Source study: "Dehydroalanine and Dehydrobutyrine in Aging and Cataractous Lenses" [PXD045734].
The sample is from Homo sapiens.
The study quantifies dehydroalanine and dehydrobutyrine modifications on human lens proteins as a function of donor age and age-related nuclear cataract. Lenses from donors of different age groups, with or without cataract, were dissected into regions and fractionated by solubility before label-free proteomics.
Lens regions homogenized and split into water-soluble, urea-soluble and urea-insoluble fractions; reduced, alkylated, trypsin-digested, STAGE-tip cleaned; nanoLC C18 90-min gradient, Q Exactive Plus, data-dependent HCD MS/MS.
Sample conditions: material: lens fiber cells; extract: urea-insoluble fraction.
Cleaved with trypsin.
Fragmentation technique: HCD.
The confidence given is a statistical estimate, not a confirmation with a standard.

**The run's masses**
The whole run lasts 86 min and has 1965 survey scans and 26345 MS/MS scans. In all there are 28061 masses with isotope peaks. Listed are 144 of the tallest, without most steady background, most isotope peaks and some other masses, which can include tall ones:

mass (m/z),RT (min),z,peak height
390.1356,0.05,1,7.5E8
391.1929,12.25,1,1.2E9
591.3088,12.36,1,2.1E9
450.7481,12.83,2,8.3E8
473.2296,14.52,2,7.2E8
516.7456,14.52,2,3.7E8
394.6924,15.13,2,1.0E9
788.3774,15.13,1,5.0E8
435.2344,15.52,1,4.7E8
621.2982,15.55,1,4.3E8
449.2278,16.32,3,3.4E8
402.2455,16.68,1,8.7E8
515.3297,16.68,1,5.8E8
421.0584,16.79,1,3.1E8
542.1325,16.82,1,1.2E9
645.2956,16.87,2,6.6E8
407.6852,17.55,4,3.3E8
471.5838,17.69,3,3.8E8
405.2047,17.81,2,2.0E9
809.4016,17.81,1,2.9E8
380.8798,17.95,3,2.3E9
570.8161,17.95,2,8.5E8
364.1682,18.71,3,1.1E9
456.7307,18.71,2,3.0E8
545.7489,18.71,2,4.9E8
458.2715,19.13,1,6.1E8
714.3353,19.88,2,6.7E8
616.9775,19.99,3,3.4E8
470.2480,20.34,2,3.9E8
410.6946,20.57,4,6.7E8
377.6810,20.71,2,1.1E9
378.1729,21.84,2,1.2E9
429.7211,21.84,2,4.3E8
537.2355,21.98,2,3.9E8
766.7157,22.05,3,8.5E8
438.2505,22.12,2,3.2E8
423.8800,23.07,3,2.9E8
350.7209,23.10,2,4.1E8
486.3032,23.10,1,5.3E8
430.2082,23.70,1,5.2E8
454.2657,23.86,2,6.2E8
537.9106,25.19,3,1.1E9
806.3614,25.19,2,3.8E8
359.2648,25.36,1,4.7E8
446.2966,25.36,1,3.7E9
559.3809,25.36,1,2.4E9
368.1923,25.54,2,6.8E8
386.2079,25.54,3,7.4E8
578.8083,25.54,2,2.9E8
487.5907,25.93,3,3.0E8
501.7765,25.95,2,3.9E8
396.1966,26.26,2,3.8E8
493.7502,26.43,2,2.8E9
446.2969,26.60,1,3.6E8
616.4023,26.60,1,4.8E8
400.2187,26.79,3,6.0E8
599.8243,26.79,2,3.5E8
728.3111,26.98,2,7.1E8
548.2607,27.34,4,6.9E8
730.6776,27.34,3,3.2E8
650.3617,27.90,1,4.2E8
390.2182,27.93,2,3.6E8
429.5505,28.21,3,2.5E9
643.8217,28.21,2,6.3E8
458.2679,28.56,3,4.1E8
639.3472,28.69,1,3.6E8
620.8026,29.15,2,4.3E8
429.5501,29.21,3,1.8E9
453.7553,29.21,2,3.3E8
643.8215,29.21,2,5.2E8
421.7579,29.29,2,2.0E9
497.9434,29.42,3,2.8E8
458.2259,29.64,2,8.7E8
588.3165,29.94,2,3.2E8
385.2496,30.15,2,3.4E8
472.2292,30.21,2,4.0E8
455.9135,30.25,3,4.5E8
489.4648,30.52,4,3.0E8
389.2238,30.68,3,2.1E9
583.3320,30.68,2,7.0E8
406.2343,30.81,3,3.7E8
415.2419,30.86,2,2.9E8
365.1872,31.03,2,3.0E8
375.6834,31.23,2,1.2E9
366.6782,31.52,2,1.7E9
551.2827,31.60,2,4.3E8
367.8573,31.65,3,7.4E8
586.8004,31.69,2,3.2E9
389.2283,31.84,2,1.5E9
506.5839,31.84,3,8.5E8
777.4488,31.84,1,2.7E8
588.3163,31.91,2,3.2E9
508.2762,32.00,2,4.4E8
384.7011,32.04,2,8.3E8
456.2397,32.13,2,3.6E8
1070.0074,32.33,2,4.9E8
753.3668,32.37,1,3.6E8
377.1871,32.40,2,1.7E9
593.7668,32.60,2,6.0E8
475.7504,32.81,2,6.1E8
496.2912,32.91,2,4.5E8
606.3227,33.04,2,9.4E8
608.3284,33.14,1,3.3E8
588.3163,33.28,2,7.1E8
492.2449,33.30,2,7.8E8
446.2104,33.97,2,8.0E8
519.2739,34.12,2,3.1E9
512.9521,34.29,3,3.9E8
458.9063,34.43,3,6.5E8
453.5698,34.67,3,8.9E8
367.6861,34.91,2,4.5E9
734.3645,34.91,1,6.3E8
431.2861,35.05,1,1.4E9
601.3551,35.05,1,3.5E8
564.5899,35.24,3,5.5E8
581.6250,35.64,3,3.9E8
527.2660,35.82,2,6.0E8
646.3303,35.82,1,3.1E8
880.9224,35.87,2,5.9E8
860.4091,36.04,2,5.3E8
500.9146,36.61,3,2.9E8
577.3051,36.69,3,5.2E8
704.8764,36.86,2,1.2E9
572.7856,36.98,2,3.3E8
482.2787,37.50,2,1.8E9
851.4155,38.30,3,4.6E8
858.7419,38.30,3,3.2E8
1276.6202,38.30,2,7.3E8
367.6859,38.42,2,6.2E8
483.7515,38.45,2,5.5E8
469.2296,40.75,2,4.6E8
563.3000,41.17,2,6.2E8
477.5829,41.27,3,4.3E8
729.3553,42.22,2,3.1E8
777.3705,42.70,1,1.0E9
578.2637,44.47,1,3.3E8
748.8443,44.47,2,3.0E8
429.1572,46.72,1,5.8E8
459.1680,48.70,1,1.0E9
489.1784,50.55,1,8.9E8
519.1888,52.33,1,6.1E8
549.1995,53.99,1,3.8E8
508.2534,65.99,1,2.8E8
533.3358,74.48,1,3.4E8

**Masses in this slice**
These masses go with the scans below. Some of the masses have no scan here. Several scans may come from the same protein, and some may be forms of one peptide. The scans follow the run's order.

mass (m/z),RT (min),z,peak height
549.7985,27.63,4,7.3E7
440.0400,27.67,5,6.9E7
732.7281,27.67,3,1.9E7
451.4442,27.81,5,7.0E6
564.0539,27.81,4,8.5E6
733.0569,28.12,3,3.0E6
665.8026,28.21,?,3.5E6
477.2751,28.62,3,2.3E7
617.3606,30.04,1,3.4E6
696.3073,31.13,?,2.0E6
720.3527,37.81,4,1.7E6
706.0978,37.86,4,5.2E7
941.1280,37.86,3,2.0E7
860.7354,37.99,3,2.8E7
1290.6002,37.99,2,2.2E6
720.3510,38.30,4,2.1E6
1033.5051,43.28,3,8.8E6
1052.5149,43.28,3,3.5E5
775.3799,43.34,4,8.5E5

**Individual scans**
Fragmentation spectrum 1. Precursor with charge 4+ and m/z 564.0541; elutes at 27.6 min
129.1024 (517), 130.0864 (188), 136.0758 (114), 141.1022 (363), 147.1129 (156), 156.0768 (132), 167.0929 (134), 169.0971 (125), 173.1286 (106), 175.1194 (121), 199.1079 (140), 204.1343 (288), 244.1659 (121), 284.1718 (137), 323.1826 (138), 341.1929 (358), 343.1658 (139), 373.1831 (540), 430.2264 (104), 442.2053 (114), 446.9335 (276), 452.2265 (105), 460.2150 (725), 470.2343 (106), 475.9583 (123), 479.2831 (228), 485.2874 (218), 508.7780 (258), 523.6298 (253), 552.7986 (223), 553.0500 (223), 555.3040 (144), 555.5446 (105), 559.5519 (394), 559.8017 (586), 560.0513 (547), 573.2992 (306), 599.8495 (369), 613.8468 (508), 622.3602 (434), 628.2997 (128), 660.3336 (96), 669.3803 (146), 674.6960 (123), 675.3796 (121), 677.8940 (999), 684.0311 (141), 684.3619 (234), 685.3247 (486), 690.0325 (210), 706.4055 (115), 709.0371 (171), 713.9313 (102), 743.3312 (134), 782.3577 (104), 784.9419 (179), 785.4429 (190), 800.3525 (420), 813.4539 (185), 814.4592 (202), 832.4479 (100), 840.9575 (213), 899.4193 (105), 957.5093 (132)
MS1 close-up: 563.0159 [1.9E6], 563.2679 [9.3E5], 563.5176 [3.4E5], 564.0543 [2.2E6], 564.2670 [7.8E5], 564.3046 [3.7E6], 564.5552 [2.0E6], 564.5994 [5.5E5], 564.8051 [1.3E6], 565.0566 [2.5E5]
Assigned peaks:
- y1-18, 129.1024
- y1-17, 130.0864
- y1, 147.1129
- y2-18, 323.1826
- y2, 341.1929
- y5(2+), 343.1658
- b3, 373.1831
- int KVDS, 430.2264
- b4-18, 442.2053
- y3-18, 452.2265
- b4, 460.2150
- y3, 470.2343
- b13(3+), 485.2874
- b9(2+), 508.7780
- b14(3+), 523.6298
- precursor-18(4+), 559.5519
- precursor-17(4+), 559.8017
- precursor-17(4+)+i, 560.0513
- b5, 573.2992
- b11(2+), 613.8468
- b6, 660.3336
- b12-17(2+), 669.3803
- b12(2+), 677.8940
- y5, 685.3247
- b14(2+), 784.9419
- b14(2+)+i, 785.4429
- y6, 800.3525
- y14-17(2+), 832.4479
- y14(2+), 840.9575
- y7, 899.4193
Potential peptides:
1. RTDSLSSLRPIKVDSQEH[Carbamidomethyl]K - 70%

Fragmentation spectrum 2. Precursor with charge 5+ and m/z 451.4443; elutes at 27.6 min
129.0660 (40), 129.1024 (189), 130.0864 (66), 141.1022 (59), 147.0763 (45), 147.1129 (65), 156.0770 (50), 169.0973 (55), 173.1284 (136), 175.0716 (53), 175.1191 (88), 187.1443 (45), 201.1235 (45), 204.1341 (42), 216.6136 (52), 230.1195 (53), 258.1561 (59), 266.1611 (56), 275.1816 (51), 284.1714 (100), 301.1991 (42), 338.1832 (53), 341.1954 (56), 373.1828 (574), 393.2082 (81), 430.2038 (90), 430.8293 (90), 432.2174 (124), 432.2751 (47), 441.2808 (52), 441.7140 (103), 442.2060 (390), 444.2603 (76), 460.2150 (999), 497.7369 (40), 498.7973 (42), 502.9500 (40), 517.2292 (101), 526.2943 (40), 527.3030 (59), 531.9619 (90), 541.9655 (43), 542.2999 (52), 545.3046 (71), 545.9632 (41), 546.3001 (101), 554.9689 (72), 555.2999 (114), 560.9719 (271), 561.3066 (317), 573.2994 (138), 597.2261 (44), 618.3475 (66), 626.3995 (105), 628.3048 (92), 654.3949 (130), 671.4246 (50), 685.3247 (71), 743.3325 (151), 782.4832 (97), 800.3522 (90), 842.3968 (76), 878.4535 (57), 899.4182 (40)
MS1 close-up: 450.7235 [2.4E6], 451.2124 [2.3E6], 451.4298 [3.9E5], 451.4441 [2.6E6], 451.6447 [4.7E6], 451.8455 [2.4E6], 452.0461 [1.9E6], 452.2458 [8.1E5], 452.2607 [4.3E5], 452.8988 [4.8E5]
Assigned peaks:
- y1-18, 129.1024
- y1-17, 130.0864
- int SS-28, 147.0763
- y1, 147.1129
- int SL-28, 173.1284
- int SS, 175.0716
- int SL, 201.1235
- b2, 258.1561
- y2-18, 266.1611
- y2, 284.1714
- b3, 373.1828
- a4, 432.2174
- b4-18, 442.2060
- b4, 460.2150
- y12(3+), 502.9500
- y13(3+), 531.9619
- a5, 545.3046
- y14(3+), 560.9719
- y14(3+)+i, 561.3066
- b5, 573.2994
- y5, 628.3048
- y6, 743.3325
- y7, 842.3968
Potential peptides:
1. RTDSLSSLRPIK[Carbamidomethyl]VDSQEHK - 60%

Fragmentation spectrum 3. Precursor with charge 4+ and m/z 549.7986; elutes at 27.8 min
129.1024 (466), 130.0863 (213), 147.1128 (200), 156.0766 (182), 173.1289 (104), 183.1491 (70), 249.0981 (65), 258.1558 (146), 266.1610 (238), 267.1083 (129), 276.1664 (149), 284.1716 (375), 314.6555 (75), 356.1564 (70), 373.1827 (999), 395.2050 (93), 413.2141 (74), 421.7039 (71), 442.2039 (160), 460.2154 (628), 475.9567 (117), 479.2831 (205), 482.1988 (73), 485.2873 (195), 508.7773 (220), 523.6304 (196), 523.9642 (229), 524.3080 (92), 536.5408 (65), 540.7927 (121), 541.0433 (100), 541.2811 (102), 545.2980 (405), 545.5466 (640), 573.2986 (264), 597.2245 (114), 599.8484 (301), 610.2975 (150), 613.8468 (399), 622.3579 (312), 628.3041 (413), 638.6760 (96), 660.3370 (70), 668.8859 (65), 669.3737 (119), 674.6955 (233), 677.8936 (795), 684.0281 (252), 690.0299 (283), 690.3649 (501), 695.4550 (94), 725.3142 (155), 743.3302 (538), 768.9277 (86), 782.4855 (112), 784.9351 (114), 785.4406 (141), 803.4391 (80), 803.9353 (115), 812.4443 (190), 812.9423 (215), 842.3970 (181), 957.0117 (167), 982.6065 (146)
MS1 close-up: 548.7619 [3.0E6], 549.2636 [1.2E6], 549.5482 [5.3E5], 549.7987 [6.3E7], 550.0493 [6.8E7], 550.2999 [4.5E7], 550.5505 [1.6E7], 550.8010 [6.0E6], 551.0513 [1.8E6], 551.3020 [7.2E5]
Assigned peaks:
- y1-18, 129.1024
- y1-17, 130.0863
- y1, 147.1128
- int EH-18, 249.0981
- b2, 258.1558
- y2-18, 266.1610
- int EH, 267.1083
- y2, 284.1716
- y5(2+), 314.6555
- b3-17, 356.1564
- b3, 373.1827
- y3-18, 395.2050
- y3, 413.2141
- y7(2+), 421.7039
- b4-18, 442.2039
- b4, 460.2154
- int SQEH, 482.1988
- b13(3+), 485.2873
- b9(2+), 508.7773
- b14(3+), 523.6304
- b14(3+)+i, 523.9642
- precursor-18(4+), 545.2980
- precursor-17(4+), 545.5466
- b5, 573.2986
- y5-18, 610.2975
- b11(2+), 613.8468
- y5, 628.3041
- b6, 660.3370
- b12-18(2+), 668.8859
- b12-17(2+), 669.3737
- b12(2+), 677.8936
- b18(3+), 684.0281
- y6-18, 725.3142
- y6, 743.3302
- y13(2+), 768.9277
- b14(2+), 784.9351
- b14(2+)+i, 785.4406
- y14-18(2+), 803.4391
- y14-17(2+), 803.9353
- y14(2+), 812.4443
- y14(2+)+i, 812.9423
- y7, 842.3970
- b17(2+), 957.0117
Potential peptides:
1. RTDSLSSLRPIKVDSQEHK - 99%

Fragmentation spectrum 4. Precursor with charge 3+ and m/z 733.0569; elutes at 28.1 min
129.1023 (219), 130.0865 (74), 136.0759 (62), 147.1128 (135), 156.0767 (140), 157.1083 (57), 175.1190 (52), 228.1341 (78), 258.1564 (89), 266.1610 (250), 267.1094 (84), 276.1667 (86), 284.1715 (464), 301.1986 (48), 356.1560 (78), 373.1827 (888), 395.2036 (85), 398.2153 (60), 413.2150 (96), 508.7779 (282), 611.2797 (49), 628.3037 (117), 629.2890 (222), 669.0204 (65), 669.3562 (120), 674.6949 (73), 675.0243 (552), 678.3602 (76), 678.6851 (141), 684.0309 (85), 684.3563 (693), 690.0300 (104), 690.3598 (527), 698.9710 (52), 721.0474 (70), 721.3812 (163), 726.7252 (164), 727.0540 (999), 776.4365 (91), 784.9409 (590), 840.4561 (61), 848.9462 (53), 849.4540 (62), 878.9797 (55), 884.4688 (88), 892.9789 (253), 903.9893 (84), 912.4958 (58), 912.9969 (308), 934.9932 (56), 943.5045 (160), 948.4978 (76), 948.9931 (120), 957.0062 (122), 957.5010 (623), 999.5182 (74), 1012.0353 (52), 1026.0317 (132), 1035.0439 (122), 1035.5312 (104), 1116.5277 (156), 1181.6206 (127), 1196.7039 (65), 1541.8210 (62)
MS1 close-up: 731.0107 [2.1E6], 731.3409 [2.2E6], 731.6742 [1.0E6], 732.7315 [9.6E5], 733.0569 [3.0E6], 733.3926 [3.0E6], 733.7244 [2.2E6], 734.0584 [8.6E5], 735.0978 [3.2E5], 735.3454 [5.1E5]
Against scan 3, this peptide measures about 0.98 Da heavier. Shared peaks include that scan's b2, b3, b9(2+), b14(2+), y1, y2 and y3. Moved by the same mass, divided by the ion's charge: scan 3's b17(2+) to 957.5010, y5 to 629.2890.
Assigned peaks:
- y1-18, 129.1023
- y1-17, 130.0865
- y1, 147.1128
- b2, 258.1564
- y2-18, 266.1610
- int EH, 267.1094
- y2, 284.1715
- b3-17, 356.1560
- b3, 373.1827
- y3-18, 395.2036
- y3, 413.2150
- b9(2+), 508.7779
- y5-18, 611.2797
- y5, 629.2890
- y11(2+), 669.3562
- precursor-18(3+), 727.0540
- b14(2+), 784.9409
- b16-17(2+), 884.4688
- b16(2+), 892.9789
- y16-18(2+), 903.9893
- y16(2+), 912.9969
- b17-18(2+), 948.4978
- b17-17(2+), 948.9931
- b17(2+), 957.5010
- b9-17, 999.5182
- y18-18(2+), 1012.0353
- b18(2+), 1026.0317
- y10, 1181.6206
Potential peptides:
1. RTDSLSSLRPIKVDSQ[Deamidated]EHK - 90%

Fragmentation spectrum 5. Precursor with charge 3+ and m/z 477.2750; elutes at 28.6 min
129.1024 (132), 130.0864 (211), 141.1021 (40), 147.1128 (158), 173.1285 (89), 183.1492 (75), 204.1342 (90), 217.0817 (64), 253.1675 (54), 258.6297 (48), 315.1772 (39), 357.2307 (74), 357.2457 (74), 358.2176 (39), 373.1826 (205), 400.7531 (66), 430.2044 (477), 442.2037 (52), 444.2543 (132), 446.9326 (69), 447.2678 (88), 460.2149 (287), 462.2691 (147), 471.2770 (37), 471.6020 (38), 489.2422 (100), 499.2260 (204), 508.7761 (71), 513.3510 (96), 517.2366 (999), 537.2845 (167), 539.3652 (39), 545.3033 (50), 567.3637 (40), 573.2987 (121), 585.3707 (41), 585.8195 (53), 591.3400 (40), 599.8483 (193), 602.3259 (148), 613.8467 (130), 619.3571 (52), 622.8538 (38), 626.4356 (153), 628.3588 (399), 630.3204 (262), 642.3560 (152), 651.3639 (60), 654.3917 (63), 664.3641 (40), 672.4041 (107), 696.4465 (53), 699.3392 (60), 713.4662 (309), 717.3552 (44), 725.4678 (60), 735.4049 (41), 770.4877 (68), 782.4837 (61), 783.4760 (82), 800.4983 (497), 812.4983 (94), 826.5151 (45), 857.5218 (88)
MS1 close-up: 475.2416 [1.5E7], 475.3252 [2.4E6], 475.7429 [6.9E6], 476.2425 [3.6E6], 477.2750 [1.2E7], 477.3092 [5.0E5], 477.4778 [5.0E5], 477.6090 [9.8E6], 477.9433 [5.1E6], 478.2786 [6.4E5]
Assigned peaks:
- y1-18, 129.1024
- y1-17, 130.0864
- y1, 147.1128
- int TD, 217.0817
- b2, 315.1772
- y3, 357.2457
- y7(2+), 400.7531
- b3, 430.2044
- int SSLR, 444.2543
- precursor-18(3+), 471.2770
- precursor-17(3+), 471.6020
- a4, 489.2422
- b4-18, 499.2260
- y4, 513.3510
- b4, 517.2366
- b9(2+), 537.2845
- b10(2+), 585.8195
- y11-18(2+), 599.8483
- a5, 602.3259
- y5, 626.4356
- b5, 630.3204
- b11(2+), 642.3560
- y6-17, 696.4465
- b6-18, 699.3392
- y6, 713.4662
- b6, 717.3552
- y7-18, 782.4837
- y7-17, 783.4760
- y7, 800.4983
Potential peptides:
1. [Carbamidomethyl]-RTDSLSSLRPIK - 75%

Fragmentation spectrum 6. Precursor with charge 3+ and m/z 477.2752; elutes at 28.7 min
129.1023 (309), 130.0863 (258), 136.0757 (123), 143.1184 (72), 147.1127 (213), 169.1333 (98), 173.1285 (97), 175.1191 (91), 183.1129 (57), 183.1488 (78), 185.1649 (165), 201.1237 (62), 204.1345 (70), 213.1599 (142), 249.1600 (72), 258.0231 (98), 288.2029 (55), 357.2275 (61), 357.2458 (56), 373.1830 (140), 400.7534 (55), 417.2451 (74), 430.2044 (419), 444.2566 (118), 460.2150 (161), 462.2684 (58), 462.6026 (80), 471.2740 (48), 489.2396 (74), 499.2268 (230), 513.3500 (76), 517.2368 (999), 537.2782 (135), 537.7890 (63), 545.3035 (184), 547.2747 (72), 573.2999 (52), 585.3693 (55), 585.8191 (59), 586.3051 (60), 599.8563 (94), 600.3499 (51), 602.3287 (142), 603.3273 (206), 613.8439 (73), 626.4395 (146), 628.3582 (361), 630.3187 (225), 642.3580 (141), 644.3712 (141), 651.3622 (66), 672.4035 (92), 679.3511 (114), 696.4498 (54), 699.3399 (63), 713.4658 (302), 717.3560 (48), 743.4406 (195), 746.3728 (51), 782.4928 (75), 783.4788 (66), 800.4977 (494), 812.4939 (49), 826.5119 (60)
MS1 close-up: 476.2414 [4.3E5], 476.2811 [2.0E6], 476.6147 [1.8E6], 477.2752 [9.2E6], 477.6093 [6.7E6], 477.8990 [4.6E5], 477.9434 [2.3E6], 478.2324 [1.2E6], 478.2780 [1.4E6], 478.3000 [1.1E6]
Assigned peaks:
- y1-18, 129.1023
- y1-17, 130.0863
- y1, 147.1127
- int SL-28, 173.1285
- int SL-18, 183.1129
- int SL, 201.1237
- y3, 357.2458
- y7(2+), 400.7534
- b3, 430.2044
- int SSLR, 444.2566
- precursor-18(3+), 471.2740
- a4, 489.2396
- b4-18, 499.2268
- y4, 513.3500
- b4, 517.2368
- b10(2+), 585.8191
- a5, 602.3287
- y5, 626.4395
- b5, 630.3187
- b11(2+), 642.3580
- b6-18, 699.3399
- y6, 713.4658
- b6, 717.3560
- y7-18, 782.4928
- y7-17, 783.4788
- y7, 800.4977
Potential peptides:
1. [Carbamidomethyl]-RTDSLSSLRPIK - 65%
2. RTD[Carbamidomethyl]SLSSLRPIK - 5%

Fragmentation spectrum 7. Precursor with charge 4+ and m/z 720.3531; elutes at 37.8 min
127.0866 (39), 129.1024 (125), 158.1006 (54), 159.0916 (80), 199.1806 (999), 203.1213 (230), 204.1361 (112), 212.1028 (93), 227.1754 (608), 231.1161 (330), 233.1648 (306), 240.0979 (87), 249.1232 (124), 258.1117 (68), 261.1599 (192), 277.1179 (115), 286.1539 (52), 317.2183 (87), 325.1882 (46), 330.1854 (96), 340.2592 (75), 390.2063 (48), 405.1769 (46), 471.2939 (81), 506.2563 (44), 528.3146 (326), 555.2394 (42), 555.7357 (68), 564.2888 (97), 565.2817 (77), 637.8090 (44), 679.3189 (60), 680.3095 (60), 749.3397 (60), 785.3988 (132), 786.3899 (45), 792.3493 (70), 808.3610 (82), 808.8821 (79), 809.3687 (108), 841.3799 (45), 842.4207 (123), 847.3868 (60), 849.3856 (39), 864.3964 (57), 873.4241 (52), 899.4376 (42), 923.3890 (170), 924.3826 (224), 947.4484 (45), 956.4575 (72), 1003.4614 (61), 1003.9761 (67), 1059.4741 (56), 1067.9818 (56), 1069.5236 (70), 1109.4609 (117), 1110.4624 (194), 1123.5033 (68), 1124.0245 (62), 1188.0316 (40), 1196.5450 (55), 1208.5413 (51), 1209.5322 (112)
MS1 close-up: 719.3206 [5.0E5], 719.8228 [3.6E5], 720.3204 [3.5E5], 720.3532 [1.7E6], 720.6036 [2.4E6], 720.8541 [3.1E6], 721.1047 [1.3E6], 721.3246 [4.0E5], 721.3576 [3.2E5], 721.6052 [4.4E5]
Assigned peaks: nothing assigned
Potential peptides: unknown

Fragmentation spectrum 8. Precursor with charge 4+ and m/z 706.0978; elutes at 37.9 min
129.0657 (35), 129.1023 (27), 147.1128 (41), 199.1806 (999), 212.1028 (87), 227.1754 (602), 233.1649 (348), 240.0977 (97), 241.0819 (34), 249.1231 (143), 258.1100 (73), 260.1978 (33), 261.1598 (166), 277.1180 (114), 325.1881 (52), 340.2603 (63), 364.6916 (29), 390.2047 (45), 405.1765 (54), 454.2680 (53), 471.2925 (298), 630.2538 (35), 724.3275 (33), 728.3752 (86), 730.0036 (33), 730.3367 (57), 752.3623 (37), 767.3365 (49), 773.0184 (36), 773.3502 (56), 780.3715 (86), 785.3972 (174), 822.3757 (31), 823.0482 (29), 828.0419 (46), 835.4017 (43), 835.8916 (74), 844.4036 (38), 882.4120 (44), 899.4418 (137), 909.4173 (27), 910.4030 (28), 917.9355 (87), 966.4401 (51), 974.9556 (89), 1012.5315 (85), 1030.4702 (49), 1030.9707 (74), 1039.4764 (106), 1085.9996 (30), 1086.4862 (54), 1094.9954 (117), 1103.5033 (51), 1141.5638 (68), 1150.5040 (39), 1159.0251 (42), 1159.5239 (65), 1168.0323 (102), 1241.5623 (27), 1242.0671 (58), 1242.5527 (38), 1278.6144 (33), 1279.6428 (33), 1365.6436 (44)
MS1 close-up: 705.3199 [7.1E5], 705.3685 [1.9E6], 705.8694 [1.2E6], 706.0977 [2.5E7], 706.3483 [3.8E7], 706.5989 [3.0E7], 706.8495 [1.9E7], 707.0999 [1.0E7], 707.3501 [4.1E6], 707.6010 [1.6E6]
Assigned peaks:
- y1-18, 129.1023
- y1, 147.1128
- a2, 199.1806
- int PN, 212.1028
- b2, 227.1754
- int IF-28, 233.1649
- int EQ-18, 240.0977
- int FE-28, 249.1231
- int EQ, 258.1100
- y2, 260.1978
- int IF, 261.1598
- int FE, 277.1180
- int PNL, 325.1881
- b3, 340.2603
- y6(2+), 364.6916
- int IFE, 390.2047
- int FEQ, 405.1765
- y4-17, 454.2680
- y4, 471.2925
- y6, 728.3752
- y14(2+), 780.3715
- y7, 785.3972
- y21(3+), 828.0419
- y15-18(2+), 835.4017
- y15-17(2+), 835.8916
- y15(2+), 844.4036
- y8-17, 882.4120
- y8, 899.4418
- y16-17(2+), 909.4173
- y16(2+), 917.9355
- y17-17(2+), 966.4401
- y17(2+), 974.9556
- y9, 1012.5315
- y18-18(2+), 1030.4702
- y18-17(2+), 1030.9707
- y18(2+), 1039.4764
- y19-17(2+), 1094.9954
- y19(2+), 1103.5033
- y10, 1141.5638
- y20-18(2+), 1159.0251
- y20-17(2+), 1159.5239
- y20(2+), 1168.0323
- y21(2+), 1241.5623
- y21(2+)+i, 1242.0671
- y11, 1278.6144
- y12, 1365.6436
Potential peptides:
1. IIIFEQENFQGHSHELNGPC[Carbamidomethyl]PNLK - 99%

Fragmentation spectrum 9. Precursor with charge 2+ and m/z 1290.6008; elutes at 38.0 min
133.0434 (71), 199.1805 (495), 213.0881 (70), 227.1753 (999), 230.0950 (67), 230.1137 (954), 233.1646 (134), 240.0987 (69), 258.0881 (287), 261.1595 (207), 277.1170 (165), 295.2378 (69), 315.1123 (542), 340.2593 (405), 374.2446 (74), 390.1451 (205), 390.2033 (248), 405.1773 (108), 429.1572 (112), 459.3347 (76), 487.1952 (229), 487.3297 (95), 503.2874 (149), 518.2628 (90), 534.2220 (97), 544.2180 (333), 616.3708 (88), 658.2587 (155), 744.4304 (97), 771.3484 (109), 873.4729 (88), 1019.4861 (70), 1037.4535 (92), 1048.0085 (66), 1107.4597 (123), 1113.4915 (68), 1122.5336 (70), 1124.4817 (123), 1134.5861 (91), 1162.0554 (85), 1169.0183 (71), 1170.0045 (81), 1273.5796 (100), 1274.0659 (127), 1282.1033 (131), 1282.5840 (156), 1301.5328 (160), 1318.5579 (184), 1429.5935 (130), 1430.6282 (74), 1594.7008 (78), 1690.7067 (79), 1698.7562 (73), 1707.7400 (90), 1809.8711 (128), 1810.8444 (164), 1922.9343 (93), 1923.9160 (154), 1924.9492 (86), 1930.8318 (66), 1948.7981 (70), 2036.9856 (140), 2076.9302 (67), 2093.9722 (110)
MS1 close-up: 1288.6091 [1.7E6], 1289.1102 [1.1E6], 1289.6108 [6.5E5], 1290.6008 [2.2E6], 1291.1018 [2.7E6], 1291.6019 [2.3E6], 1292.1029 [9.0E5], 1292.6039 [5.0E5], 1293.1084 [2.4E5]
Against scan 8, this peptide measures about 241.18 Da lighter. The peaks in common include that scan's b2 and b3. Shifted by that mass: that scan's y4 to 230.1137 (y2 here), y6 to 487.1952 (y4 here), y7 to 544.2180 (y5 here), y8 to 658.2587 (y6 here), y9 to 771.3484 (y7 here).
Assigned peaks:
- immonium C(cam), 133.0434
- a2, 199.1805
- y2-17, 213.0881
- b2, 227.1753
- y2, 230.1137
- int IF-28, 233.1646
- int IF, 261.1595
- int FE, 277.1170
- int GPC[Carbamidomethyl], 315.1123
- b3, 340.2593
- int IIF, 374.2446
- y3, 390.1451
- int IFE, 390.2033
- int FEQ, 405.1773
- int NGPC[Carbamidomethyl], 429.1572
- a4, 459.3347
- y4, 487.1952
- b4, 487.3297
- int IIFE, 503.2874
- int IFEQ, 518.2628
- int FEQE, 534.2220
- y5, 544.2180
- b5, 616.3708
- y6, 658.2587
- b6, 744.4304
- y7, 771.3484
- b7, 873.4729
- y9, 1037.4535
- y10-17, 1107.4597
- y10, 1124.4817
- b9, 1134.5861
- y20-17(2+), 1169.0183
- precursor-17(2+), 1282.1033
- y12-17, 1301.5328
- y12, 1318.5579
- y13-17, 1429.5935
- y15-17, 1690.7067
- y15, 1707.7400
- b15, 1809.8711
- b16, 1922.9343
- b17, 2036.9856
Potential peptides:
1. IIIFEQENFQGHSHELNGPC[Carbamidomethyl]PN - 99%

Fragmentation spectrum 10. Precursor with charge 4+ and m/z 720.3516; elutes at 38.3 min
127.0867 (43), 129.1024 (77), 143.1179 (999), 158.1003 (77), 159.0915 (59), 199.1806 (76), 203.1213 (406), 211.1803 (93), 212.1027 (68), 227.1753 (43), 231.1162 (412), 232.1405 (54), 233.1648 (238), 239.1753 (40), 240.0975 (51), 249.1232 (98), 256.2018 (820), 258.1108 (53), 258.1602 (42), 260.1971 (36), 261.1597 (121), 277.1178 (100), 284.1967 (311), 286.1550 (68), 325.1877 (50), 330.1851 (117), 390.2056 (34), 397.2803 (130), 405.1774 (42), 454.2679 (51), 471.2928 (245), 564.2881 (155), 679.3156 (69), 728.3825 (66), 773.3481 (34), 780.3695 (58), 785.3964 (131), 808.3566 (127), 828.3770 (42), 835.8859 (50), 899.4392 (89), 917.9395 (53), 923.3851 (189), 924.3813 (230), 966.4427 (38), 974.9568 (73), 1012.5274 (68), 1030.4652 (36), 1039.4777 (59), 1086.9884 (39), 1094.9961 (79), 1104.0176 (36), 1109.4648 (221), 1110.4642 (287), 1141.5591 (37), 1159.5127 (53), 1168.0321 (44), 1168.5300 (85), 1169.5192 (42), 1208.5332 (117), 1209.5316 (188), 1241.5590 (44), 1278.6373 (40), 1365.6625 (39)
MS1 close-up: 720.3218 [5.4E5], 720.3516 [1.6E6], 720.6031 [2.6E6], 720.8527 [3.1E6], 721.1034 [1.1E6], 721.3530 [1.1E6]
Compared with scan 8, the neutral mass is about 57.02 Da heavier. The peaks in common include scan 8's y11, y12, y14(2+), y16(2+), y17(2+), y18(2+), y20(2+) and y21(2+). Moved by the same mass: scan 8's b2 to 284.1967, b3 to 397.2803.
Assigned peaks:
- y1-18, 129.1024
- a1, 143.1179
- int II-28, 199.1806
- int PN, 212.1027
- int II, 227.1753
- int IF-28, 233.1648
- int EQ-18, 240.0975
- int FE-28, 249.1232
- a2, 256.2018
- int EQ, 258.1108
- y2, 260.1971
- int IF, 261.1597
- int FE, 277.1178
- b2, 284.1967
- int PNL, 325.1877
- b3, 397.2803
- int FEQ, 405.1774
- y4-17, 454.2679
- y4, 471.2928
- y6, 728.3825
- y14(2+), 780.3695
- y7, 785.3964
- y15-17(2+), 835.8859
- y8, 899.4392
- y16(2+), 917.9395
- y17-17(2+), 966.4427
- y17(2+), 974.9568
- y9, 1012.5274
- y18-18(2+), 1030.4652
- y18(2+), 1039.4777
- y19-17(2+), 1094.9961
- y10, 1141.5591
- y20-17(2+), 1159.5127
- y20(2+), 1168.0321
- y20(2+)+i, 1168.5300
- y21(2+), 1241.5590
- y11, 1278.6373
- y12, 1365.6625
Potential peptides:
1. [Carbamidomethyl]-IIIFEQENFQGHSHELNGPC[Carbamidomethyl]PNLK - 65%

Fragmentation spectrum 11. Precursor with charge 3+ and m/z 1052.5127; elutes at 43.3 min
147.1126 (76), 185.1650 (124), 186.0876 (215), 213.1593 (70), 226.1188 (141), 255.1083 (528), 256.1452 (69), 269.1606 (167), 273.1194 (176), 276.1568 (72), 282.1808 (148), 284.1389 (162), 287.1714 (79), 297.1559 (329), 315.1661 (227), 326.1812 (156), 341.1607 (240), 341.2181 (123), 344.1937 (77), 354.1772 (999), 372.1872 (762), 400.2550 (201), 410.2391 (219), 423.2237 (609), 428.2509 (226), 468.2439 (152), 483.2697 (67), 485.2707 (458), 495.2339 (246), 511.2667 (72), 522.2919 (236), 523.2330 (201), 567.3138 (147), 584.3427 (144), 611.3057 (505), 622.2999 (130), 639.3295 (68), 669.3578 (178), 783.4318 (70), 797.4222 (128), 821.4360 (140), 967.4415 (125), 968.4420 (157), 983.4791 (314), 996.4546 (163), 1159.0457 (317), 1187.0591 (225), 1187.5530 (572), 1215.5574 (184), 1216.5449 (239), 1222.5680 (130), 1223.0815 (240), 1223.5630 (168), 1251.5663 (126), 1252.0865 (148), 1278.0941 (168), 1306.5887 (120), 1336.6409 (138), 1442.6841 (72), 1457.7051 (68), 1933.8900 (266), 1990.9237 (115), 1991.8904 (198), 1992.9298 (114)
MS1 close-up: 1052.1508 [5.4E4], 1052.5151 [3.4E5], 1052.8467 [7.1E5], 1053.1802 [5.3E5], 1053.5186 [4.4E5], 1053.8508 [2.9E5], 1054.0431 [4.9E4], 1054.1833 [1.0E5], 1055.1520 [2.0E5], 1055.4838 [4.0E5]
Assigned peaks:
- y1, 147.1126
- int VL-28, 185.1650
- b2, 186.0876
- int VL, 213.1593
- int AGP, 226.1188
- b3-18, 255.1083
- int PW-28, 256.1452
- b3, 273.1194
- y2, 276.1568
- int PW, 284.1389
- int KGE-18, 297.1559
- int KGE, 315.1661
- y5-18(2+), 326.1812
- int GPW, 341.1607
- int LVQ, 341.2181
- a4, 344.1937
- b4-18, 354.1772
- b4, 372.1872
- y3, 423.2237
- b5, 485.2707
- y4, 522.2919
- b6, 584.3427
- y5, 669.3578
- b8, 783.4318
- y6, 797.4222
- y16(2+), 967.4415
- y8, 983.4791
- y20(2+), 1187.0591
- y20(2+)+i, 1187.5530
- y21(2+), 1222.5680
- y22-17(2+), 1278.0941
- y16, 1933.8900
Potential peptides:
1. [Carbamidomethyl]-AGSVLVQAGPWVGYEQANC[Carbamidomethyl]KGEQFVFEK - 75%

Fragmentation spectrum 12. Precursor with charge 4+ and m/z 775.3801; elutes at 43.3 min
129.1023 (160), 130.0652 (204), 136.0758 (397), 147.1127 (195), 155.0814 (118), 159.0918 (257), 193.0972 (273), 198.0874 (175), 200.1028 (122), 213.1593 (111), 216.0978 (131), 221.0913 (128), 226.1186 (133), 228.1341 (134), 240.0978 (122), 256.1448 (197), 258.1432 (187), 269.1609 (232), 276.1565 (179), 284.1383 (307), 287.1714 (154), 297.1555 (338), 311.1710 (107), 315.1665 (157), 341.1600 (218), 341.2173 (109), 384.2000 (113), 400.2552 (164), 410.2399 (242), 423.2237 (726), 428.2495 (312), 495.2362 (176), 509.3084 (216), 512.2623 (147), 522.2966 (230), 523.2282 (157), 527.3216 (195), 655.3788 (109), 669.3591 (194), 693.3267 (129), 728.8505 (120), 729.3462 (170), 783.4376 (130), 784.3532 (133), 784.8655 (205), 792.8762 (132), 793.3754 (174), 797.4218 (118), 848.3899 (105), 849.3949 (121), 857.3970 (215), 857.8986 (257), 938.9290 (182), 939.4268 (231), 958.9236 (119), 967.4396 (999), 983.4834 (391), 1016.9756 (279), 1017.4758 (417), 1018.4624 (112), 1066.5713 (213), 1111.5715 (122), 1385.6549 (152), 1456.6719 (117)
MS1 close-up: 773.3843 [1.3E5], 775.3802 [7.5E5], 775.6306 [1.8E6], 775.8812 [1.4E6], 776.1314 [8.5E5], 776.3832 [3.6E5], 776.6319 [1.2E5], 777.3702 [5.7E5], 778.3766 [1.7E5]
Assigned peaks:
- y1-18, 129.1023
- immonium Y, 136.0758
- y1, 147.1127
- int GP, 155.0814
- immonium W, 159.0918
- int GY-28, 193.0972
- b3-18, 198.0874
- int QA, 200.1028
- int VL, 213.1593
- b3, 216.0978
- int GY, 221.0913
- int AGP, 226.1186
- int VQ, 228.1341
- int PW-28, 256.1448
- y2-18, 258.1432
- y2, 276.1565
- int PW, 284.1383
- a4, 287.1714
- b4-18, 297.1555
- b4, 315.1665
- int GPW, 341.1600
- int LVQ, 341.2173
- a5, 400.2552
- b5-18, 410.2399
- y3, 423.2237
- b5, 428.2495
- b6-18, 509.3084
- y4, 522.2966
- b6, 527.3216
- b7, 655.3788
- y5, 669.3591
- y11(2+), 693.3267
- y12(2+), 728.8505
- y12(2+)+i, 729.3462
- b9, 783.4376
- y13-17(2+), 784.3532
- y13(2+), 792.8762
- y13(2+)+i, 793.3754
- y6, 797.4218
- y14-18(2+), 848.3899
- y14(2+), 857.3970
- y14(2+)+i, 857.8986
- y15(2+), 938.9290
- y15(2+)+i, 939.4268
- y16-17(2+), 958.9236
- y16(2+), 967.4396
- y8, 983.4834
- y17(2+), 1016.9756
- y17(2+)+i, 1017.4758
- b11, 1066.5713
- y9, 1111.5715
- y11, 1385.6549
- y12, 1456.6719
Potential peptides:
1. AGSVLVQAGPWVGYEQANC[Carbamidomethyl]KGEQFVFEK - 99%

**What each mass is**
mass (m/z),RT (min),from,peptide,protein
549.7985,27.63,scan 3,RTDSLSSLRPIKVDSQEHK,CRYBB2
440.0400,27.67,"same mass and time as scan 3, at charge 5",RTDSLSSLRPIKVDSQEHK,CRYBB2
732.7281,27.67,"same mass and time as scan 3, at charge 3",RTDSLSSLRPIKVDSQEHK,CRYBB2
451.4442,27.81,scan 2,RTDSLSSLRPIK[Carbamidomethyl]VDSQEHK (uncertain),"CRYBB2, if the peptide is right"
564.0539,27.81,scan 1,RTDSLSSLRPIKVDSQEH[Carbamidomethyl]K (uncertain),"CRYBB2, if the peptide is right"
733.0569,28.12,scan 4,RTDSLSSLRPIKVDSQ[Deamidated]EHK,CRYBB2
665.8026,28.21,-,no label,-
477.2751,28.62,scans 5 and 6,[Carbamidomethyl]-RTDSLSSLRPIK (uncertain),"CRYBB2, if the peptide is right"
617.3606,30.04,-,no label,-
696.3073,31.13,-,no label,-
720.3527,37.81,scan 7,no label,-
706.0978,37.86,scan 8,IIIFEQENFQGHSHELNGPC[Carbamidomethyl]PNLK,CRYBB2
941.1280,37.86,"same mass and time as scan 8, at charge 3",IIIFEQENFQGHSHELNGPC[Carbamidomethyl]PNLK,CRYBB2
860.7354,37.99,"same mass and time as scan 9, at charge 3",IIIFEQENFQGHSHELNGPC[Carbamidomethyl]PN,CRYBB2
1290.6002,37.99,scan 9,IIIFEQENFQGHSHELNGPC[Carbamidomethyl]PN,CRYBB2
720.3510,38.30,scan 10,[Carbamidomethyl]-IIIFEQENFQGHSHELNGPC[Carbamidomethyl]PNLK (uncertain),"CRYBB2, if the peptide is right"
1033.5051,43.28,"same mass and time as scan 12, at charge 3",AGSVLVQAGPWVGYEQANC[Carbamidomethyl]KGEQFVFEK,CRYBB2
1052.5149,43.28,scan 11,[Carbamidomethyl]-AGSVLVQAGPWVGYEQANC[Carbamidomethyl]KGEQFVFEK (uncertain),"CRYBB2, if the peptide is right"
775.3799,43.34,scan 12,AGSVLVQAGPWVGYEQANC[Carbamidomethyl]KGEQFVFEK,CRYBB2

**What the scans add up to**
- Scans 3, 4, 8, 9 and 12: 4 peptides of Beta-crystallin B2 (CRYBB2, P43320). These scans cover residues 19-42, 49-76 and 90-108 of its 205 residues. Scans 1, 2, 5, 6, 10 and 11 may belong here too.